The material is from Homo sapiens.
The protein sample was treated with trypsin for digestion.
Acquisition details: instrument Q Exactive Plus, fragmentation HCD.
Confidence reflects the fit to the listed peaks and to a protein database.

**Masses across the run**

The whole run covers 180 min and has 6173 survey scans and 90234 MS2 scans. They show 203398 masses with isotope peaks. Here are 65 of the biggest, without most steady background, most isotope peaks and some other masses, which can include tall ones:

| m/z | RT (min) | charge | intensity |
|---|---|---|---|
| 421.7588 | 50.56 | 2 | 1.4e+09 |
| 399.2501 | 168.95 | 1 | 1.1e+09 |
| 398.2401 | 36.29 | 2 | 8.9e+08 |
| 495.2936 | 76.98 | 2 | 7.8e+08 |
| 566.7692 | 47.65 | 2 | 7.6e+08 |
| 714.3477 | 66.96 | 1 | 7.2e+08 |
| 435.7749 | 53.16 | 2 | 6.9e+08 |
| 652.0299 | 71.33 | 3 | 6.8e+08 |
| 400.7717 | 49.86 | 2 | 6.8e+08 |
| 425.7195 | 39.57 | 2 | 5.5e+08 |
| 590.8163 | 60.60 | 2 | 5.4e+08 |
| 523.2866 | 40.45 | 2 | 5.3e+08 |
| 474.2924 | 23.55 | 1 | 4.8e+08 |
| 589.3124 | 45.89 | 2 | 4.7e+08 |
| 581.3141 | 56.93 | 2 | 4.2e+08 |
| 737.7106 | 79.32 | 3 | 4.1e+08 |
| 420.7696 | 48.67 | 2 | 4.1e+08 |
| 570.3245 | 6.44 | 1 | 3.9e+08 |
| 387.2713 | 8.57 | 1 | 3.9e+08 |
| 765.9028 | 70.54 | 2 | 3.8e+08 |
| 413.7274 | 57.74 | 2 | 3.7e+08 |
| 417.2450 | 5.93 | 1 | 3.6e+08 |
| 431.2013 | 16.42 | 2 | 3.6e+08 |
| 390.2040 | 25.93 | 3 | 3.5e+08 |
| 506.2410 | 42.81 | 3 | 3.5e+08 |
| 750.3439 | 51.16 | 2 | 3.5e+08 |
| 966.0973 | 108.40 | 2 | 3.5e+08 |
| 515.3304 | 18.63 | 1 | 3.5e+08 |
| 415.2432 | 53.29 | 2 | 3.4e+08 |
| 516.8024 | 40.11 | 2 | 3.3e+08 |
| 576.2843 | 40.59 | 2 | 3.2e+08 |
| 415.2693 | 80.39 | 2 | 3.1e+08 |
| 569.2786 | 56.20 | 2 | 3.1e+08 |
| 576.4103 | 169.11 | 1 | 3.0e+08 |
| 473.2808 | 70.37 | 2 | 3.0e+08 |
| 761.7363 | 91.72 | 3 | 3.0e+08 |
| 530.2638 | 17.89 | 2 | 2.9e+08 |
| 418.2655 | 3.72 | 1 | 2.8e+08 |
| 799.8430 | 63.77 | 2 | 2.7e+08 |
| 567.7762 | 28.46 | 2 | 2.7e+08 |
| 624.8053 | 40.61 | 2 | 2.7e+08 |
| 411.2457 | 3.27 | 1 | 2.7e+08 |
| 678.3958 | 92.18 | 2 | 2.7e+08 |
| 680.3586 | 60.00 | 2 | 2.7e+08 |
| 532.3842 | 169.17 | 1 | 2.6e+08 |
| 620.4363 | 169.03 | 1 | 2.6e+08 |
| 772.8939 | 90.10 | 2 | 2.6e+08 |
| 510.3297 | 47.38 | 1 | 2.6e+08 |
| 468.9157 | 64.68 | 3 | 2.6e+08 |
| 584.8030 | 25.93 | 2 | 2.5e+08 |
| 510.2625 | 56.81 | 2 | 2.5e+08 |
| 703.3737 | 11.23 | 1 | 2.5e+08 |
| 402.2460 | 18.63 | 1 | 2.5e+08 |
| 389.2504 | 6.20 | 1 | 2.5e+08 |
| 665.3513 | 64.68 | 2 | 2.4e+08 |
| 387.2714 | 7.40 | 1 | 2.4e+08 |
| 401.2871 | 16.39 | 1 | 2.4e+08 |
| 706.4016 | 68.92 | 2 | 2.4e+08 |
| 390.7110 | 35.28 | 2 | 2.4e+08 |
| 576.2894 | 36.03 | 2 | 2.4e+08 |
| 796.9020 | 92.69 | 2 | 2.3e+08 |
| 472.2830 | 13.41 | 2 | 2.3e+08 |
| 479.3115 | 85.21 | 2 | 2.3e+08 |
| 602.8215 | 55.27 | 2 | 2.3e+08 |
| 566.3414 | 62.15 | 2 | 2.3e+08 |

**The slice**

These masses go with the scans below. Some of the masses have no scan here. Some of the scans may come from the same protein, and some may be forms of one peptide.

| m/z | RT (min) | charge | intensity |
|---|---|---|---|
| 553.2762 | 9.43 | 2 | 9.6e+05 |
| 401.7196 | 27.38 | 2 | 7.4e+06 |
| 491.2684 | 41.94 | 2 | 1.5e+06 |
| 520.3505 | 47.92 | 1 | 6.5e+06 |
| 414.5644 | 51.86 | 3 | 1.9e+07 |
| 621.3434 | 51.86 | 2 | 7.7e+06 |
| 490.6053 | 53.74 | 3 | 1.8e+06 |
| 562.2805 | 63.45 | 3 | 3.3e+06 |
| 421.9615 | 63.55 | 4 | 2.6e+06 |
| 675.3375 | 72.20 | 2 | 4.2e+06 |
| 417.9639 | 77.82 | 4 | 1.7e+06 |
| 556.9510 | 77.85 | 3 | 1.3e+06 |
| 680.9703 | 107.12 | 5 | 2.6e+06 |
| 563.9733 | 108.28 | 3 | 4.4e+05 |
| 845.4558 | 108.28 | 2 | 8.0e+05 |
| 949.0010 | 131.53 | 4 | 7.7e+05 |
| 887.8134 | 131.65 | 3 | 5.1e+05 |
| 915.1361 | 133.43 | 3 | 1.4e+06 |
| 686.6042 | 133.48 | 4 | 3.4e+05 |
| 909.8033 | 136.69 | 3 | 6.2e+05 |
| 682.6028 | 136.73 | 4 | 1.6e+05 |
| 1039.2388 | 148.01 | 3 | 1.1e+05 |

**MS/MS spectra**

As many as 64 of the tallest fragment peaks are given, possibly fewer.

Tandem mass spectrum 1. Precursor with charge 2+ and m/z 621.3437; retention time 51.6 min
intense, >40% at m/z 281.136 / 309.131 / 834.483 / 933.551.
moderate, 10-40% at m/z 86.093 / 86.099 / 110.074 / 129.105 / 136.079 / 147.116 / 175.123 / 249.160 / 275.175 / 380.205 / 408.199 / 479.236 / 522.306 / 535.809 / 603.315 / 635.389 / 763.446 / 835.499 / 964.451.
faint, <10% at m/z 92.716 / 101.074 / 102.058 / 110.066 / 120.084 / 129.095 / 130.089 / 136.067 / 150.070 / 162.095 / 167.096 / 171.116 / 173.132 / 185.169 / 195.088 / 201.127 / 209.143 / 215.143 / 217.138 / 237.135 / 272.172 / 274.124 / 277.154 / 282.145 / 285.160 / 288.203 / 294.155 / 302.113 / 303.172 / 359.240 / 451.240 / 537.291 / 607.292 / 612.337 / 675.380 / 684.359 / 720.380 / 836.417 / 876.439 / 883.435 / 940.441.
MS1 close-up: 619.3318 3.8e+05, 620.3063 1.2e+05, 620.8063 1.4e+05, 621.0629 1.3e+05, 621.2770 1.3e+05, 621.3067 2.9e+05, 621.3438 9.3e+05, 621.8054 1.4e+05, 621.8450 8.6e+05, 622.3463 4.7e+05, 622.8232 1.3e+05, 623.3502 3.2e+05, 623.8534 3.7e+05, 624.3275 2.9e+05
Proposed peptides: {"GGGHVAQIYAIR": "firm"}
Explained peaks:
ion	m/z
y2	288.203
y3	359.240
y4	522.306
y5	635.389
y6	763.446
y7	834.483
y8	933.551
y9^2	535.809
b4	309.131
b5	408.199
b6	479.236
b7	607.292
b8	720.380
b9	883.435
a4	281.136
a5	380.205
a6	451.240
precursor-18^2	612.337
int(GH)	195.088
int(HV)	237.135
int(IY-28)	249.160
int(IY)	277.154
int(GHV)	294.155

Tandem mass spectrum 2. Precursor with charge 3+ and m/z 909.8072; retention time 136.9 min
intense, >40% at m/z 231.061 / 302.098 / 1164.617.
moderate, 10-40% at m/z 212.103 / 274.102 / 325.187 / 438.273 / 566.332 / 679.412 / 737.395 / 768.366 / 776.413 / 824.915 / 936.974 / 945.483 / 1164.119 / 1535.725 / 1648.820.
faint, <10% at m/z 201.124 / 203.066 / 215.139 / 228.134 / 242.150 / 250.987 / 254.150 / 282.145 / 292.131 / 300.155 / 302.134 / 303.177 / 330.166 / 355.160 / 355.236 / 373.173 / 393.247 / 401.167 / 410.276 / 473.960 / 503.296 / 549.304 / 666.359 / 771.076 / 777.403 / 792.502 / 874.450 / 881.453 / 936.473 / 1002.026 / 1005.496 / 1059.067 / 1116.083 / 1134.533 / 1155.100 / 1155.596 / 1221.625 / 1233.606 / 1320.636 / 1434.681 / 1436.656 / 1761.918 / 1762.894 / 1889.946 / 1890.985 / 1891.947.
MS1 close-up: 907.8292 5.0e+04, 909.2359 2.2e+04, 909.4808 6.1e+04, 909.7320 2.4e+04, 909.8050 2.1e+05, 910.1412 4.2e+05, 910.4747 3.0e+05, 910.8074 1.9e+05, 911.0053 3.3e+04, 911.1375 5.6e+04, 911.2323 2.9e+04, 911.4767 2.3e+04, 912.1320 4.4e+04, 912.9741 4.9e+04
Proposed peptides: {"DDAVPNLIQLITNSVEMHAYTVQR": "good"}
Explained peaks:
ion	m/z
y2	303.177
y4	503.296
y5	666.359
y6	737.395
y7	874.450
y8	1005.496
y9	1134.533
y10	1233.606
y11	1320.636
y12	1434.681
y13	1535.725
y13^2	768.366
y14	1648.820
y14^2	824.915
y15	1761.918
y15^2	881.453
y16	1889.946
y16^2	945.483
y17^2	1002.026
y20^2	1164.119
b2	231.061
b3	302.098
b4	401.167
y16-18^2	936.473
y16-17^2	936.974
y20-18^2	1155.100
y20-17^2	1155.596
a2	203.066
a3	274.102
a4	373.173
int(TV)	201.124
int(PN)	212.103
int(IT)	215.139
int(NL)	228.134
int(IQ)	242.150
int(PNL)	325.187
int(LIQ)	355.236
int(PNLI)	438.273
int(PNLIQ)	566.332
int(PNLIQL)	679.412
y20^2+i	1164.617

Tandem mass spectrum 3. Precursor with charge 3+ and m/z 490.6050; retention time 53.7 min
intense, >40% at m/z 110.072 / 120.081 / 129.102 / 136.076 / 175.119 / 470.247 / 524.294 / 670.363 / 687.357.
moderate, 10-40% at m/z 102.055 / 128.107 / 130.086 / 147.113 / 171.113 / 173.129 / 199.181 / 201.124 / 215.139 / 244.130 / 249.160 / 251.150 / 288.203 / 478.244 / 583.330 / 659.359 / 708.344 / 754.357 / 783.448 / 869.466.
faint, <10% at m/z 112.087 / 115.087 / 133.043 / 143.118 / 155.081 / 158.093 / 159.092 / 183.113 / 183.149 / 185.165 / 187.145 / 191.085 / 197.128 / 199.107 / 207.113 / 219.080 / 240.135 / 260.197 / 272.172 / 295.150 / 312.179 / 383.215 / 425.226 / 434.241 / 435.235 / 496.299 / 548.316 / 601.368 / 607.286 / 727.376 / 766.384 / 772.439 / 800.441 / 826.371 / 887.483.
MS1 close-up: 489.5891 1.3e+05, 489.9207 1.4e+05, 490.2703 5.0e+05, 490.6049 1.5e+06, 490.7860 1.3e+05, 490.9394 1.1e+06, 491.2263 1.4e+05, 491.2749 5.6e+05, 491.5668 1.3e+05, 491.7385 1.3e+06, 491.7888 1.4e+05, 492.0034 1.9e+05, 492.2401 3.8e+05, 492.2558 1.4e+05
Proposed peptides: {"NRPGVYISLSAHR": "firm"}
Explained peaks:
ion	m/z
y1	175.119
y2	312.179
y3	383.215
y4	470.247
y5	583.330
y6	670.363
y7	783.448
b4	425.226
b5	524.294
b6	687.357
b7	800.441
y1-17	158.093
y2-17	295.150
b8-18	869.466
b8-18^2	435.235
a5	496.299
a6	659.359
int(PG)	155.081
int(IS-28)	173.129
int(IS-18)	183.113
int(IS)	201.124
imm H	110.072
imm R-17	112.087
imm Y	136.076

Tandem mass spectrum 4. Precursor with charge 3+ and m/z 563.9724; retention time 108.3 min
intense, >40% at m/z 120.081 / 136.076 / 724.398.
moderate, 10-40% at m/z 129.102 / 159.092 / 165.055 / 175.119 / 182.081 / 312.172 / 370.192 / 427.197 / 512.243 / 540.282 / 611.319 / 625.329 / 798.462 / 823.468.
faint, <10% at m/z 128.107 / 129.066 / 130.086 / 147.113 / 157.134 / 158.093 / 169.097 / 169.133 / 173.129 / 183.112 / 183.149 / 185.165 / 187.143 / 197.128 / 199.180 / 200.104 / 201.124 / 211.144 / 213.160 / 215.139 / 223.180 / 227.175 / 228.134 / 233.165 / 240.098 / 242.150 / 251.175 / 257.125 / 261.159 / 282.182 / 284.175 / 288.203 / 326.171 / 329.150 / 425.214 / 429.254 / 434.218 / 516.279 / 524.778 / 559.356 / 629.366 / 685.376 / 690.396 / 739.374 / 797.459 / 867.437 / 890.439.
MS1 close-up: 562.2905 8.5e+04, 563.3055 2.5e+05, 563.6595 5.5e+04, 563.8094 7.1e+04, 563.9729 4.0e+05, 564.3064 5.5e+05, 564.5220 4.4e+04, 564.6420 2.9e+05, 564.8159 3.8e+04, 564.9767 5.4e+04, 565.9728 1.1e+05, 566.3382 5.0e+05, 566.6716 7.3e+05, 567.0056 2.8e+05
Proposed peptides: {"[Delta:H(2)C(2)]-VWDLAQQVVLSSYR": "good"}
Explained peaks:
ion	m/z
y1	175.119
y3	425.214
y4	512.243
y5	625.329
y6	724.398
y7	823.468
b2	312.172
b3	427.197
b4	540.282
b5	611.319
b6	739.374
b7	867.437
y1-17	158.093
a2	284.175
int(LS-28)	173.129
int(LS-18)	183.112
int(VL-28)	185.165
int(AQ)	200.104
int(LS)	201.124
int(VL)	213.160
int(QV)	228.134
int(QQ)	257.125
imm Y	136.076
imm W	159.092

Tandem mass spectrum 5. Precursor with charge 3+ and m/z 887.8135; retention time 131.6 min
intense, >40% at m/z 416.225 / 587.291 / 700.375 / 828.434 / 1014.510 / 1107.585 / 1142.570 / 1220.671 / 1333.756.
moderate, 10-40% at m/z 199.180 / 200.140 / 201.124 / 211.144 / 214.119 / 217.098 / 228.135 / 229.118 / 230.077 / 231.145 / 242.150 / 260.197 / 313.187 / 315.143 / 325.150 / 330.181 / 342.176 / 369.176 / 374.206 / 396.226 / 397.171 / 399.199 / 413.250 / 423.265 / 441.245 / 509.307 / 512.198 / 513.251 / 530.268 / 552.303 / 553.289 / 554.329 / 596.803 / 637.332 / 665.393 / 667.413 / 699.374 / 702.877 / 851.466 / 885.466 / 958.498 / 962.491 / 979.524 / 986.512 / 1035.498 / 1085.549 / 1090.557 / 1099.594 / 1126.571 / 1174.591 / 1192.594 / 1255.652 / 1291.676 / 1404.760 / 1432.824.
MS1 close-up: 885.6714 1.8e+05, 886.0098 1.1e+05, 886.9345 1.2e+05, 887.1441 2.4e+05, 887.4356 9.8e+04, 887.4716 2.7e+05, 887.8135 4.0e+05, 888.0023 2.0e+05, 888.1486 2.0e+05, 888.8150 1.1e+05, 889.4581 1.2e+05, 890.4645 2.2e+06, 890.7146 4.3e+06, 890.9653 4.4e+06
Proposed peptides: {"DNLNKPYLFSVLLGAWQLGNPGSR as its M+2 isotope": "firm"}
Explained peaks:
ion	m/z
y4	416.225
y5	530.268
y6	587.291
y7	700.375
y8	828.434
y9	1014.510
y10	1085.549
y11	1142.570
y12	1255.652
y16^2	851.466
b2	230.077
b8	958.498
b9^2	553.289
b10	1192.594
b10^2	596.803
b11	1291.676
b12	1404.760
b12^2	702.877
y4-17	399.199
y7-17^2	342.176
b3-18	325.150
b10-18	1174.591
b11-18^2	637.332
int(NL-28)	200.140
int(NL)	228.135
int(QL)	242.150
int(WQ)	315.143
int(PYL)	374.206

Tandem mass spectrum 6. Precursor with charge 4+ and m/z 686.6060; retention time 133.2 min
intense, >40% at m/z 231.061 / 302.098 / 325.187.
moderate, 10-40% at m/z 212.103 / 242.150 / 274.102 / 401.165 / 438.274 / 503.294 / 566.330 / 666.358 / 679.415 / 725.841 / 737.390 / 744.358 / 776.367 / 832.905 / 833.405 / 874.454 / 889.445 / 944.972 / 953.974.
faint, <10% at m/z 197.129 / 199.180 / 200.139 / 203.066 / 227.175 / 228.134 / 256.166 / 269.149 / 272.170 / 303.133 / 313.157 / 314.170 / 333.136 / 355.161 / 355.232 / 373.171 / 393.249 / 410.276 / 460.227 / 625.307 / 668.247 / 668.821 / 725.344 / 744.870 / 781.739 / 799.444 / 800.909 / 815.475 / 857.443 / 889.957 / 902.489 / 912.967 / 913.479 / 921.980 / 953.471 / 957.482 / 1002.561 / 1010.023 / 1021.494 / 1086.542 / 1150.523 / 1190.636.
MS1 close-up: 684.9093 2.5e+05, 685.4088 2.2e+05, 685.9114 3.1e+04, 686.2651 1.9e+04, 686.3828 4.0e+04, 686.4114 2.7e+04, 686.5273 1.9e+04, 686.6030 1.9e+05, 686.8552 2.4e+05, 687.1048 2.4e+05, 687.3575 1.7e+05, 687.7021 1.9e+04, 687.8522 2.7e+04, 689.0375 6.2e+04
Against scan 2, this peptide measures about 16.00 Da heavier. The peaks in common include scan 2's b2, b3, b4, y4, y5, y6 and y7. Shifted by that mass, divided by the ion's charge: scan 2's y8 to 1021.494, y9 to 1150.523, y13^2 to 776.367, y14^2 to 832.905, y15^2 to 889.445.
Proposed peptides: {"DDAVPNLIQLITNSVEM[Oxidation]HAYTVQR": "good"}
Explained peaks:
ion	m/z
y4	503.294
y5	666.358
y6	737.390
y7	874.454
y8	1021.494
y9	1150.523
y10^2	625.307
y11^2	668.821
y12^2	725.841
y13^2	776.367
y14^2	832.905
y15^2	889.445
y16^2	953.471
y17^2	1010.023
y20^3	781.739
b2	231.061
b3	302.098
b4	401.165
b7	725.344
y7-17	857.443
y14-64^2	800.909
y16-17^2	944.972
a2	203.066
a3	274.102
a4	373.171
int(VP)	197.129
int(LI-28)	199.180
int(NL-28)	200.139
int(PN)	212.103
int(LI)	227.175
int(NL)	228.134
int(IQ)	242.150
int(PNL)	325.187
int(LIQ)	355.232
int(PNLI)	438.274
int(PNLIQ)	566.330
int(PNLIQL)	679.415
y14^2+i	833.405
y16^2+i	953.974

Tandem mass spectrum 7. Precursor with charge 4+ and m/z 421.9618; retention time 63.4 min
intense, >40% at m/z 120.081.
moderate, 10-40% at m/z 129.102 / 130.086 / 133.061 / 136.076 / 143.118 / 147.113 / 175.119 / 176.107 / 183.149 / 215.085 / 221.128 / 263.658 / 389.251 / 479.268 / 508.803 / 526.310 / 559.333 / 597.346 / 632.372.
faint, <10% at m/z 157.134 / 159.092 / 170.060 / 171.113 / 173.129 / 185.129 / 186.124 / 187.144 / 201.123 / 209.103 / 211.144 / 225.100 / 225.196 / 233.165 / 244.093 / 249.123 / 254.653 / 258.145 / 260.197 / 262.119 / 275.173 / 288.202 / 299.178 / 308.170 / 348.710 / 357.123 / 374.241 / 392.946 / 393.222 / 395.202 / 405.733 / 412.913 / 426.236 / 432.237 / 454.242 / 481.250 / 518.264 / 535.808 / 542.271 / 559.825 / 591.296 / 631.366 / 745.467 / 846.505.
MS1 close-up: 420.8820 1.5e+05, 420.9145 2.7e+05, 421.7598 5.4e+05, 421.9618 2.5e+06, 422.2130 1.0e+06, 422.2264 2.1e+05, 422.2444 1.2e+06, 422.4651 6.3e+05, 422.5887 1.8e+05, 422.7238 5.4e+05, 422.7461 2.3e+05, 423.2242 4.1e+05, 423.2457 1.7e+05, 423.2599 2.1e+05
Proposed peptides: {"DQM[Oxidation]SHLFNVAHTLR": "firm"}
Explained peaks:
ion	m/z
y1	175.119
y2	288.202
y3	389.251
y4	526.310
y4^2	263.658
y4^3	176.107
y5	597.346
y5^2	299.178
y6^2	348.710
y7^2	405.733
y8^2	479.268
y9^2	535.808
y11^3	432.237
y12^3	481.250
b2	244.093
y3-18^2	186.124
y4-18^2	254.653
int(VA-28)	143.118
int(VA)	171.113
int(AH)	209.103
int(SH)	225.100
int(FN)	262.119
int(VAH)	308.170
imm F	120.081

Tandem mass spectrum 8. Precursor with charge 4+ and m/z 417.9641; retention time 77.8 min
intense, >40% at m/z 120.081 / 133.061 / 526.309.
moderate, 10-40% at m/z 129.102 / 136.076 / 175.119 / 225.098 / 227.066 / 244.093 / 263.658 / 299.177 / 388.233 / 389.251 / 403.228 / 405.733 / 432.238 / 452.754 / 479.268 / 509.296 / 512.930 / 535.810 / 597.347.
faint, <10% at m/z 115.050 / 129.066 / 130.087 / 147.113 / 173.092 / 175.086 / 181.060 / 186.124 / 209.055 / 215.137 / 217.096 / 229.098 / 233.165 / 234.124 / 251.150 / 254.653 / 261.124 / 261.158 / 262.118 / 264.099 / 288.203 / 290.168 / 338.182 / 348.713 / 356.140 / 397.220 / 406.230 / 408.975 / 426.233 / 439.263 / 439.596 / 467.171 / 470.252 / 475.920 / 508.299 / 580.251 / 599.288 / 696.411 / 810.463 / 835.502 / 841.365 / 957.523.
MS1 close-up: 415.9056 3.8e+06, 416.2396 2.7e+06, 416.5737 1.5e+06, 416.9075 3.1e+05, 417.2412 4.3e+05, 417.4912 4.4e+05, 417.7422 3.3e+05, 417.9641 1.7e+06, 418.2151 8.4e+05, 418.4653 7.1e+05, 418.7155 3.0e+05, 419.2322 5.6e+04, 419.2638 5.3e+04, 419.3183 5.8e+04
Relative to scan 7, this peptide measures about 15.99 Da lighter. The peaks in common include that scan's y4^2, y5, y5^2, y6^2, y7^2, y8^2, y9^2 and y11^3. Shifted by that mass, divided by the ion's charge: scan 7's y12^3 to 475.920.
Proposed peptides: {"DQMSHLFNVAHTLR": "firm"}
Explained peaks:
ion	m/z
y1	175.119
y2	288.203
y3	389.251
y4	526.309
y4^2	263.658
y5	597.347
y5^2	299.177
y6	696.411
y6^2	348.713
y7	810.463
y7^2	405.733
y8	957.523
y8^2	479.268
y9^2	535.810
y10^3	403.228
y11^3	432.238
y12^3	475.920
b2	244.093
y3-18^2	186.124
y4-18	508.299
y4-18^2	254.653
y5-18^2	290.168
y7-17^2	397.220
b2-17	227.066
b7-18	841.365
int(TL)	215.137
int(SH)	225.098
int(LF-28)	233.165
int(FN-28)	234.124
int(HL)	251.150
int(LF)	261.158
int(FN)	262.118
int(SHL)	338.182
int(MSH)	356.140
imm F	120.081

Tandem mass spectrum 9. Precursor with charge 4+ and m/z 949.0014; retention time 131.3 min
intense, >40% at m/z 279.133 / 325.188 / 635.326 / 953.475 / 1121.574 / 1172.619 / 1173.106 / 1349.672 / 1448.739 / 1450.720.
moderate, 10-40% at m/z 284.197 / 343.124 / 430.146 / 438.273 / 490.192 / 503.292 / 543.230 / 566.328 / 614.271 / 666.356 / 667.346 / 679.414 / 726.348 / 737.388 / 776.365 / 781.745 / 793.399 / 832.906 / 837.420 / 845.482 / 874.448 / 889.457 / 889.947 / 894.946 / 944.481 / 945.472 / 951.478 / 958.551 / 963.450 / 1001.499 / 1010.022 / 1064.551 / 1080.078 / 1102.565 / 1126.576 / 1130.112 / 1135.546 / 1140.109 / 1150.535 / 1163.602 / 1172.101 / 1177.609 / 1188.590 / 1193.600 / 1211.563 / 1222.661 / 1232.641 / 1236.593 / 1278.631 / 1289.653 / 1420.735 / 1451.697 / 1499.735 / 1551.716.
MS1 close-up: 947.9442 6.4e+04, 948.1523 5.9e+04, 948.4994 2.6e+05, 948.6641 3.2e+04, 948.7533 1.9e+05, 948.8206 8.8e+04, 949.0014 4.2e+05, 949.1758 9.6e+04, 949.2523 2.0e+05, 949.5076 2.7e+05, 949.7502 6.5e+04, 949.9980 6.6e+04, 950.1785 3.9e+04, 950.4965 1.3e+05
Proposed peptides: {"VLTTAGSYVRDDAVPNLIQLITNSVEM[Oxidation]HAYTVQR as its M+2 isotope": "good", "VLTTAGSYVRDDAVPN[Deamidated]LIQLITNSVEM[Oxidation]HAYTVQR as its M+1 isotope": "speculative"}
The extra dalton could be deamidation or an isotope peak.
Explained peaks for the leading candidate:
ion	m/z
y4	503.292
y5	666.356
y6	737.388
y7	874.448
y9	1150.535
y13	1551.716
y13^2	776.365
y14^2	832.906
y15^2	889.457
y16^2	953.475
y17^2	1010.022
y20^2	1172.101
y20^3	781.745
y29^3	1102.565
y32^3	1193.600
b8	793.399
b11	1163.602
b12	1278.631
b13	1349.672
b14	1448.739
y16-18^2	944.481
y17-17^2	1001.499
y20-64^2	1140.109
b27-17^2	1450.720
a14	1420.735
int(PNL)	325.188
int(PNLI)	438.273
int(PNLIQ)	566.328
int(PNLIQL)	679.414

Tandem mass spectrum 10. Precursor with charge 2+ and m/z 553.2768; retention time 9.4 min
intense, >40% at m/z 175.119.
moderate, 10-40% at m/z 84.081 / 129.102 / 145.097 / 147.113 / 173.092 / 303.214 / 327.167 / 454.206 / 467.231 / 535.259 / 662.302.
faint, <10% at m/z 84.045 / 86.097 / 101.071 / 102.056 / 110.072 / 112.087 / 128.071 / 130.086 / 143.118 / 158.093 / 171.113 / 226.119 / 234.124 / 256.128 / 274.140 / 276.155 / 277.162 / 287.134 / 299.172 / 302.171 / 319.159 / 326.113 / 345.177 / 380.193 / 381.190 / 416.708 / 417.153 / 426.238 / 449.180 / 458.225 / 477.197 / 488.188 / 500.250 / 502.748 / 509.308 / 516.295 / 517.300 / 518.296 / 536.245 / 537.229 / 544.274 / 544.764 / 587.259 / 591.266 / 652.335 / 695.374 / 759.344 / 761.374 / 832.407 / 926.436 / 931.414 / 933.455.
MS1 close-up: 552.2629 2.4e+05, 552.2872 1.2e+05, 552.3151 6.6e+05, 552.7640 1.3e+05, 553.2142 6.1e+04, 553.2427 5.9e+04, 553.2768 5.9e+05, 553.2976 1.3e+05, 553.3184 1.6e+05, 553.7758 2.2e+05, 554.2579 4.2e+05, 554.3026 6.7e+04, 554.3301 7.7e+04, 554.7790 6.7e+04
Proposed peptides: {"TATAVAHC[Trioxidation]KR": "good"}
Explained peaks:
ion	m/z
y1	175.119
y2	303.214
y3	454.206
y4	591.266
y5	662.302
y6	761.374
y6^2	381.190
y7	832.407
y7^2	416.708
y8	933.455
y8^2	467.231
y9^2	502.748
b2	173.092
b3	274.140
b4	345.177
b7	652.335
y1-17	158.093
y8-18^2	458.225
b3-18	256.128
b4-18	327.167
b5-18	426.238
a2	145.097
precursor-18^2	544.274
precursor-17^2	544.764
int(AV-28)	143.118
int(AV)	171.113
int(HC[Trioxidation]K)	417.153
int(AHC[Trioxidation]K)	488.188
imm K-17	84.081
imm H	110.072
imm R-17	112.087

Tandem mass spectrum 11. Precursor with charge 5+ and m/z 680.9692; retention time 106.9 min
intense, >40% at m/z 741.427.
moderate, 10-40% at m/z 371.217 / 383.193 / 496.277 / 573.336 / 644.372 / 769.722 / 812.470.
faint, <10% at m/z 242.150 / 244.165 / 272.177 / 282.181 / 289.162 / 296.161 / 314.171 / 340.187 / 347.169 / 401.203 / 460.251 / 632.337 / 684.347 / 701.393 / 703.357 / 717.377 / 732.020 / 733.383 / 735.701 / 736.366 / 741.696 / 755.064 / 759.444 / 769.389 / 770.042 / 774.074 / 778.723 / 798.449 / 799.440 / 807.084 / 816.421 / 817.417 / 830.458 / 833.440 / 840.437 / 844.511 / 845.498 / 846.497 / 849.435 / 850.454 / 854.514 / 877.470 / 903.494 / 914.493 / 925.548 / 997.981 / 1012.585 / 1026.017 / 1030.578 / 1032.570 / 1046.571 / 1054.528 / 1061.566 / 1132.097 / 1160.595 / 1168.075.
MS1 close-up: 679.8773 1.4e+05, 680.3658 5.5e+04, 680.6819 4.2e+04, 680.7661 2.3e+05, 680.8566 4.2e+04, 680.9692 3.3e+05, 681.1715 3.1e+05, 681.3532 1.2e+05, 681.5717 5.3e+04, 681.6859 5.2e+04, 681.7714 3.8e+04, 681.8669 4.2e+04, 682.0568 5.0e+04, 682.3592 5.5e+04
Proposed peptides: no confident match

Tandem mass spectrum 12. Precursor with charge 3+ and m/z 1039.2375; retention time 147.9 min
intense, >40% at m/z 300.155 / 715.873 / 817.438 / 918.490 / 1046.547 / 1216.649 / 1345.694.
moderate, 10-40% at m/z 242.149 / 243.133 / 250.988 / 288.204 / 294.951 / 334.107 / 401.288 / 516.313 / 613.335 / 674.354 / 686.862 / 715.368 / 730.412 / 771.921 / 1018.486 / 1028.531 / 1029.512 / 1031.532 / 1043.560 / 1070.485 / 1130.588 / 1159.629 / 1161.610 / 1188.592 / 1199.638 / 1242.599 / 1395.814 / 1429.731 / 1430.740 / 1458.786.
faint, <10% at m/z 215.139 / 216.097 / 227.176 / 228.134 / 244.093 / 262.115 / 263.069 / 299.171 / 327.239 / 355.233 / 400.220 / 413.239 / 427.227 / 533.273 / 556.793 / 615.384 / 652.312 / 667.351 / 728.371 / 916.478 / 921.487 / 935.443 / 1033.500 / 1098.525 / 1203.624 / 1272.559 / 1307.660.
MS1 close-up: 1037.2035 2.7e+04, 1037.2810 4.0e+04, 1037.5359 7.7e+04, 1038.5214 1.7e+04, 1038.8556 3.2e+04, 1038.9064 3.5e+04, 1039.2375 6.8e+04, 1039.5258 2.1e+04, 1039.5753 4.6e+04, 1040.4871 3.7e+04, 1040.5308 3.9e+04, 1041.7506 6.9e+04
Proposed peptides: {"IAGITAM[Oxidation]LQQSLEGLLLEGLQTSDVDIIR as its M+2 isotope": "firm"}
Explained peaks:
ion	m/z
y2	288.204
y3	401.288
y4	516.313
y5	615.384
y6	730.412
y7	817.438
y8	918.490
y9	1046.547
y10	1159.629
y11	1216.649
y12	1345.694
y13	1458.786
b3	242.149
b4	355.233
b7	674.354
b10	1043.560
b11	1130.588
b14	1429.731
y7-18^2	400.220
y9-18	1028.531
y9-17	1029.512
y11-17	1199.638
a4	327.239
int(IT)	215.139
int(QS)	216.097
int(LL)	227.176
int(LE)	243.133
int(GLQ)	299.171
int(LEG)	300.155
int(LEGL)	413.239
b14+i	1430.740

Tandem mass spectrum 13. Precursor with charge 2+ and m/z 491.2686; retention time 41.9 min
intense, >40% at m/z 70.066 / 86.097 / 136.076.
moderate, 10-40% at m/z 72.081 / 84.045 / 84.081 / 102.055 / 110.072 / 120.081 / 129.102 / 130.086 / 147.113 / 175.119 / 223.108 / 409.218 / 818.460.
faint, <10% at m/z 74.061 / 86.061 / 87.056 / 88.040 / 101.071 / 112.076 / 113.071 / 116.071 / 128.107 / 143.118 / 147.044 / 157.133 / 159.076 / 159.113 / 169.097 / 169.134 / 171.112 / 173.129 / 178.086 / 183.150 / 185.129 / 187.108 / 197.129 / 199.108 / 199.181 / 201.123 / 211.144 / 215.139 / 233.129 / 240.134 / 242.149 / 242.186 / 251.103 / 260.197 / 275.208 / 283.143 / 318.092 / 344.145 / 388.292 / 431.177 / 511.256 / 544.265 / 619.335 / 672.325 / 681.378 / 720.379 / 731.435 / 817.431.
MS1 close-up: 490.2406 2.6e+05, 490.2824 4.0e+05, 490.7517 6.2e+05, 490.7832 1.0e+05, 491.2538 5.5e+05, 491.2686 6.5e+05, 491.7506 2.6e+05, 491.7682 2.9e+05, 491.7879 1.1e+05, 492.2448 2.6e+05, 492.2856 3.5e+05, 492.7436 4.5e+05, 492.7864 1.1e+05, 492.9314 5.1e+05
Proposed peptides: {"YSDDLLKK": "firm"}
Explained peaks:
ion	m/z
y1	147.113
y2	275.208
y3	388.292
y6	731.435
y7	818.460
b2	251.103
y1-18	129.102
y1-17	130.086
a2	223.108
int(SDD)	318.092
int(DDL)	344.145
int(SDDL)	431.177
imm K-17	84.081
imm L/I	86.097
imm D	88.040
imm Y	136.076

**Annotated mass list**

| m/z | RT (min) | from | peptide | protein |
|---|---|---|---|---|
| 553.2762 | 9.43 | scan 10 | TATAVAHC[Trioxidation]KR | RPS16 |
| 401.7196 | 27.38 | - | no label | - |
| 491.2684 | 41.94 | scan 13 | YSDDLLKK | QNG1 |
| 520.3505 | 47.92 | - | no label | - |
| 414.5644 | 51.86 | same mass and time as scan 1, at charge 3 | GGGHVAQIYAIR | RPS16 |
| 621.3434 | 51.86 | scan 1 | GGGHVAQIYAIR | RPS16 |
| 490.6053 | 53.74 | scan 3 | NRPGVYISLSAHR | PRSS22 |
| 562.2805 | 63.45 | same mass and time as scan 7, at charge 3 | DQM[Oxidation]SHLFNVAHTLR | CAD |
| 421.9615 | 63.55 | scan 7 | DQM[Oxidation]SHLFNVAHTLR | CAD |
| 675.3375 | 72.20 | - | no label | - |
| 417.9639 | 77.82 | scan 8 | DQMSHLFNVAHTLR | CAD |
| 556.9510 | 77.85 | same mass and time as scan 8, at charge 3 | DQMSHLFNVAHTLR | CAD |
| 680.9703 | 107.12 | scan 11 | no label | - |
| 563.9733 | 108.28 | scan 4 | [Delta:H(2)C(2)]-VWDLAQQVVLSSYR | WDR77 |
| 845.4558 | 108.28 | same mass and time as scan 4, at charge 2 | [Delta:H(2)C(2)]-VWDLAQQVVLSSYR | WDR77 |
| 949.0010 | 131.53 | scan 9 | VLTTAGSYVRDDAVPNLIQLITNSVEM[Oxidation]HAYTVQR as its M+2 isotope | AP1G1 |
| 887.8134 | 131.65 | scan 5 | DNLNKPYLFSVLLGAWQLGNPGSR as its M+2 isotope | PRSS22 |
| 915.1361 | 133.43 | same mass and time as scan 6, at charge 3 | DDAVPNLIQLITNSVEM[Oxidation]HAYTVQR | AP1G1 |
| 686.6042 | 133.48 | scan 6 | DDAVPNLIQLITNSVEM[Oxidation]HAYTVQR | AP1G1 |
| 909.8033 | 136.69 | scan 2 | DDAVPNLIQLITNSVEMHAYTVQR | AP1G1 |
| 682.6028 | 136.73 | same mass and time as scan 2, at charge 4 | DDAVPNLIQLITNSVEMHAYTVQR | AP1G1 |
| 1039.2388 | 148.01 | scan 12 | IAGITAM[Oxidation]LQQSLEGLLLEGLQTSDVDIIR as its M+2 isotope | COG2 |

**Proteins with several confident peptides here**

- Scans 1 and 10: 2 peptides of Small ribosomal subunit protein uS9 (RPS16, P62249). These scans cover residues 18-27 and 74-85 of its 146 residues.
- Scans 2, 6 and 9: 2 peptides of AP-1 complex subunit gamma-1 (AP1G1, O43747). These scans cover residues 425-458 of its 822 residues.
- Scans 3 and 5: 2 peptides of Brain-specific serine protease 4 (PRSS22, Q9GZN4). These scans cover residues 94-117 and 270-282 of its 317 residues.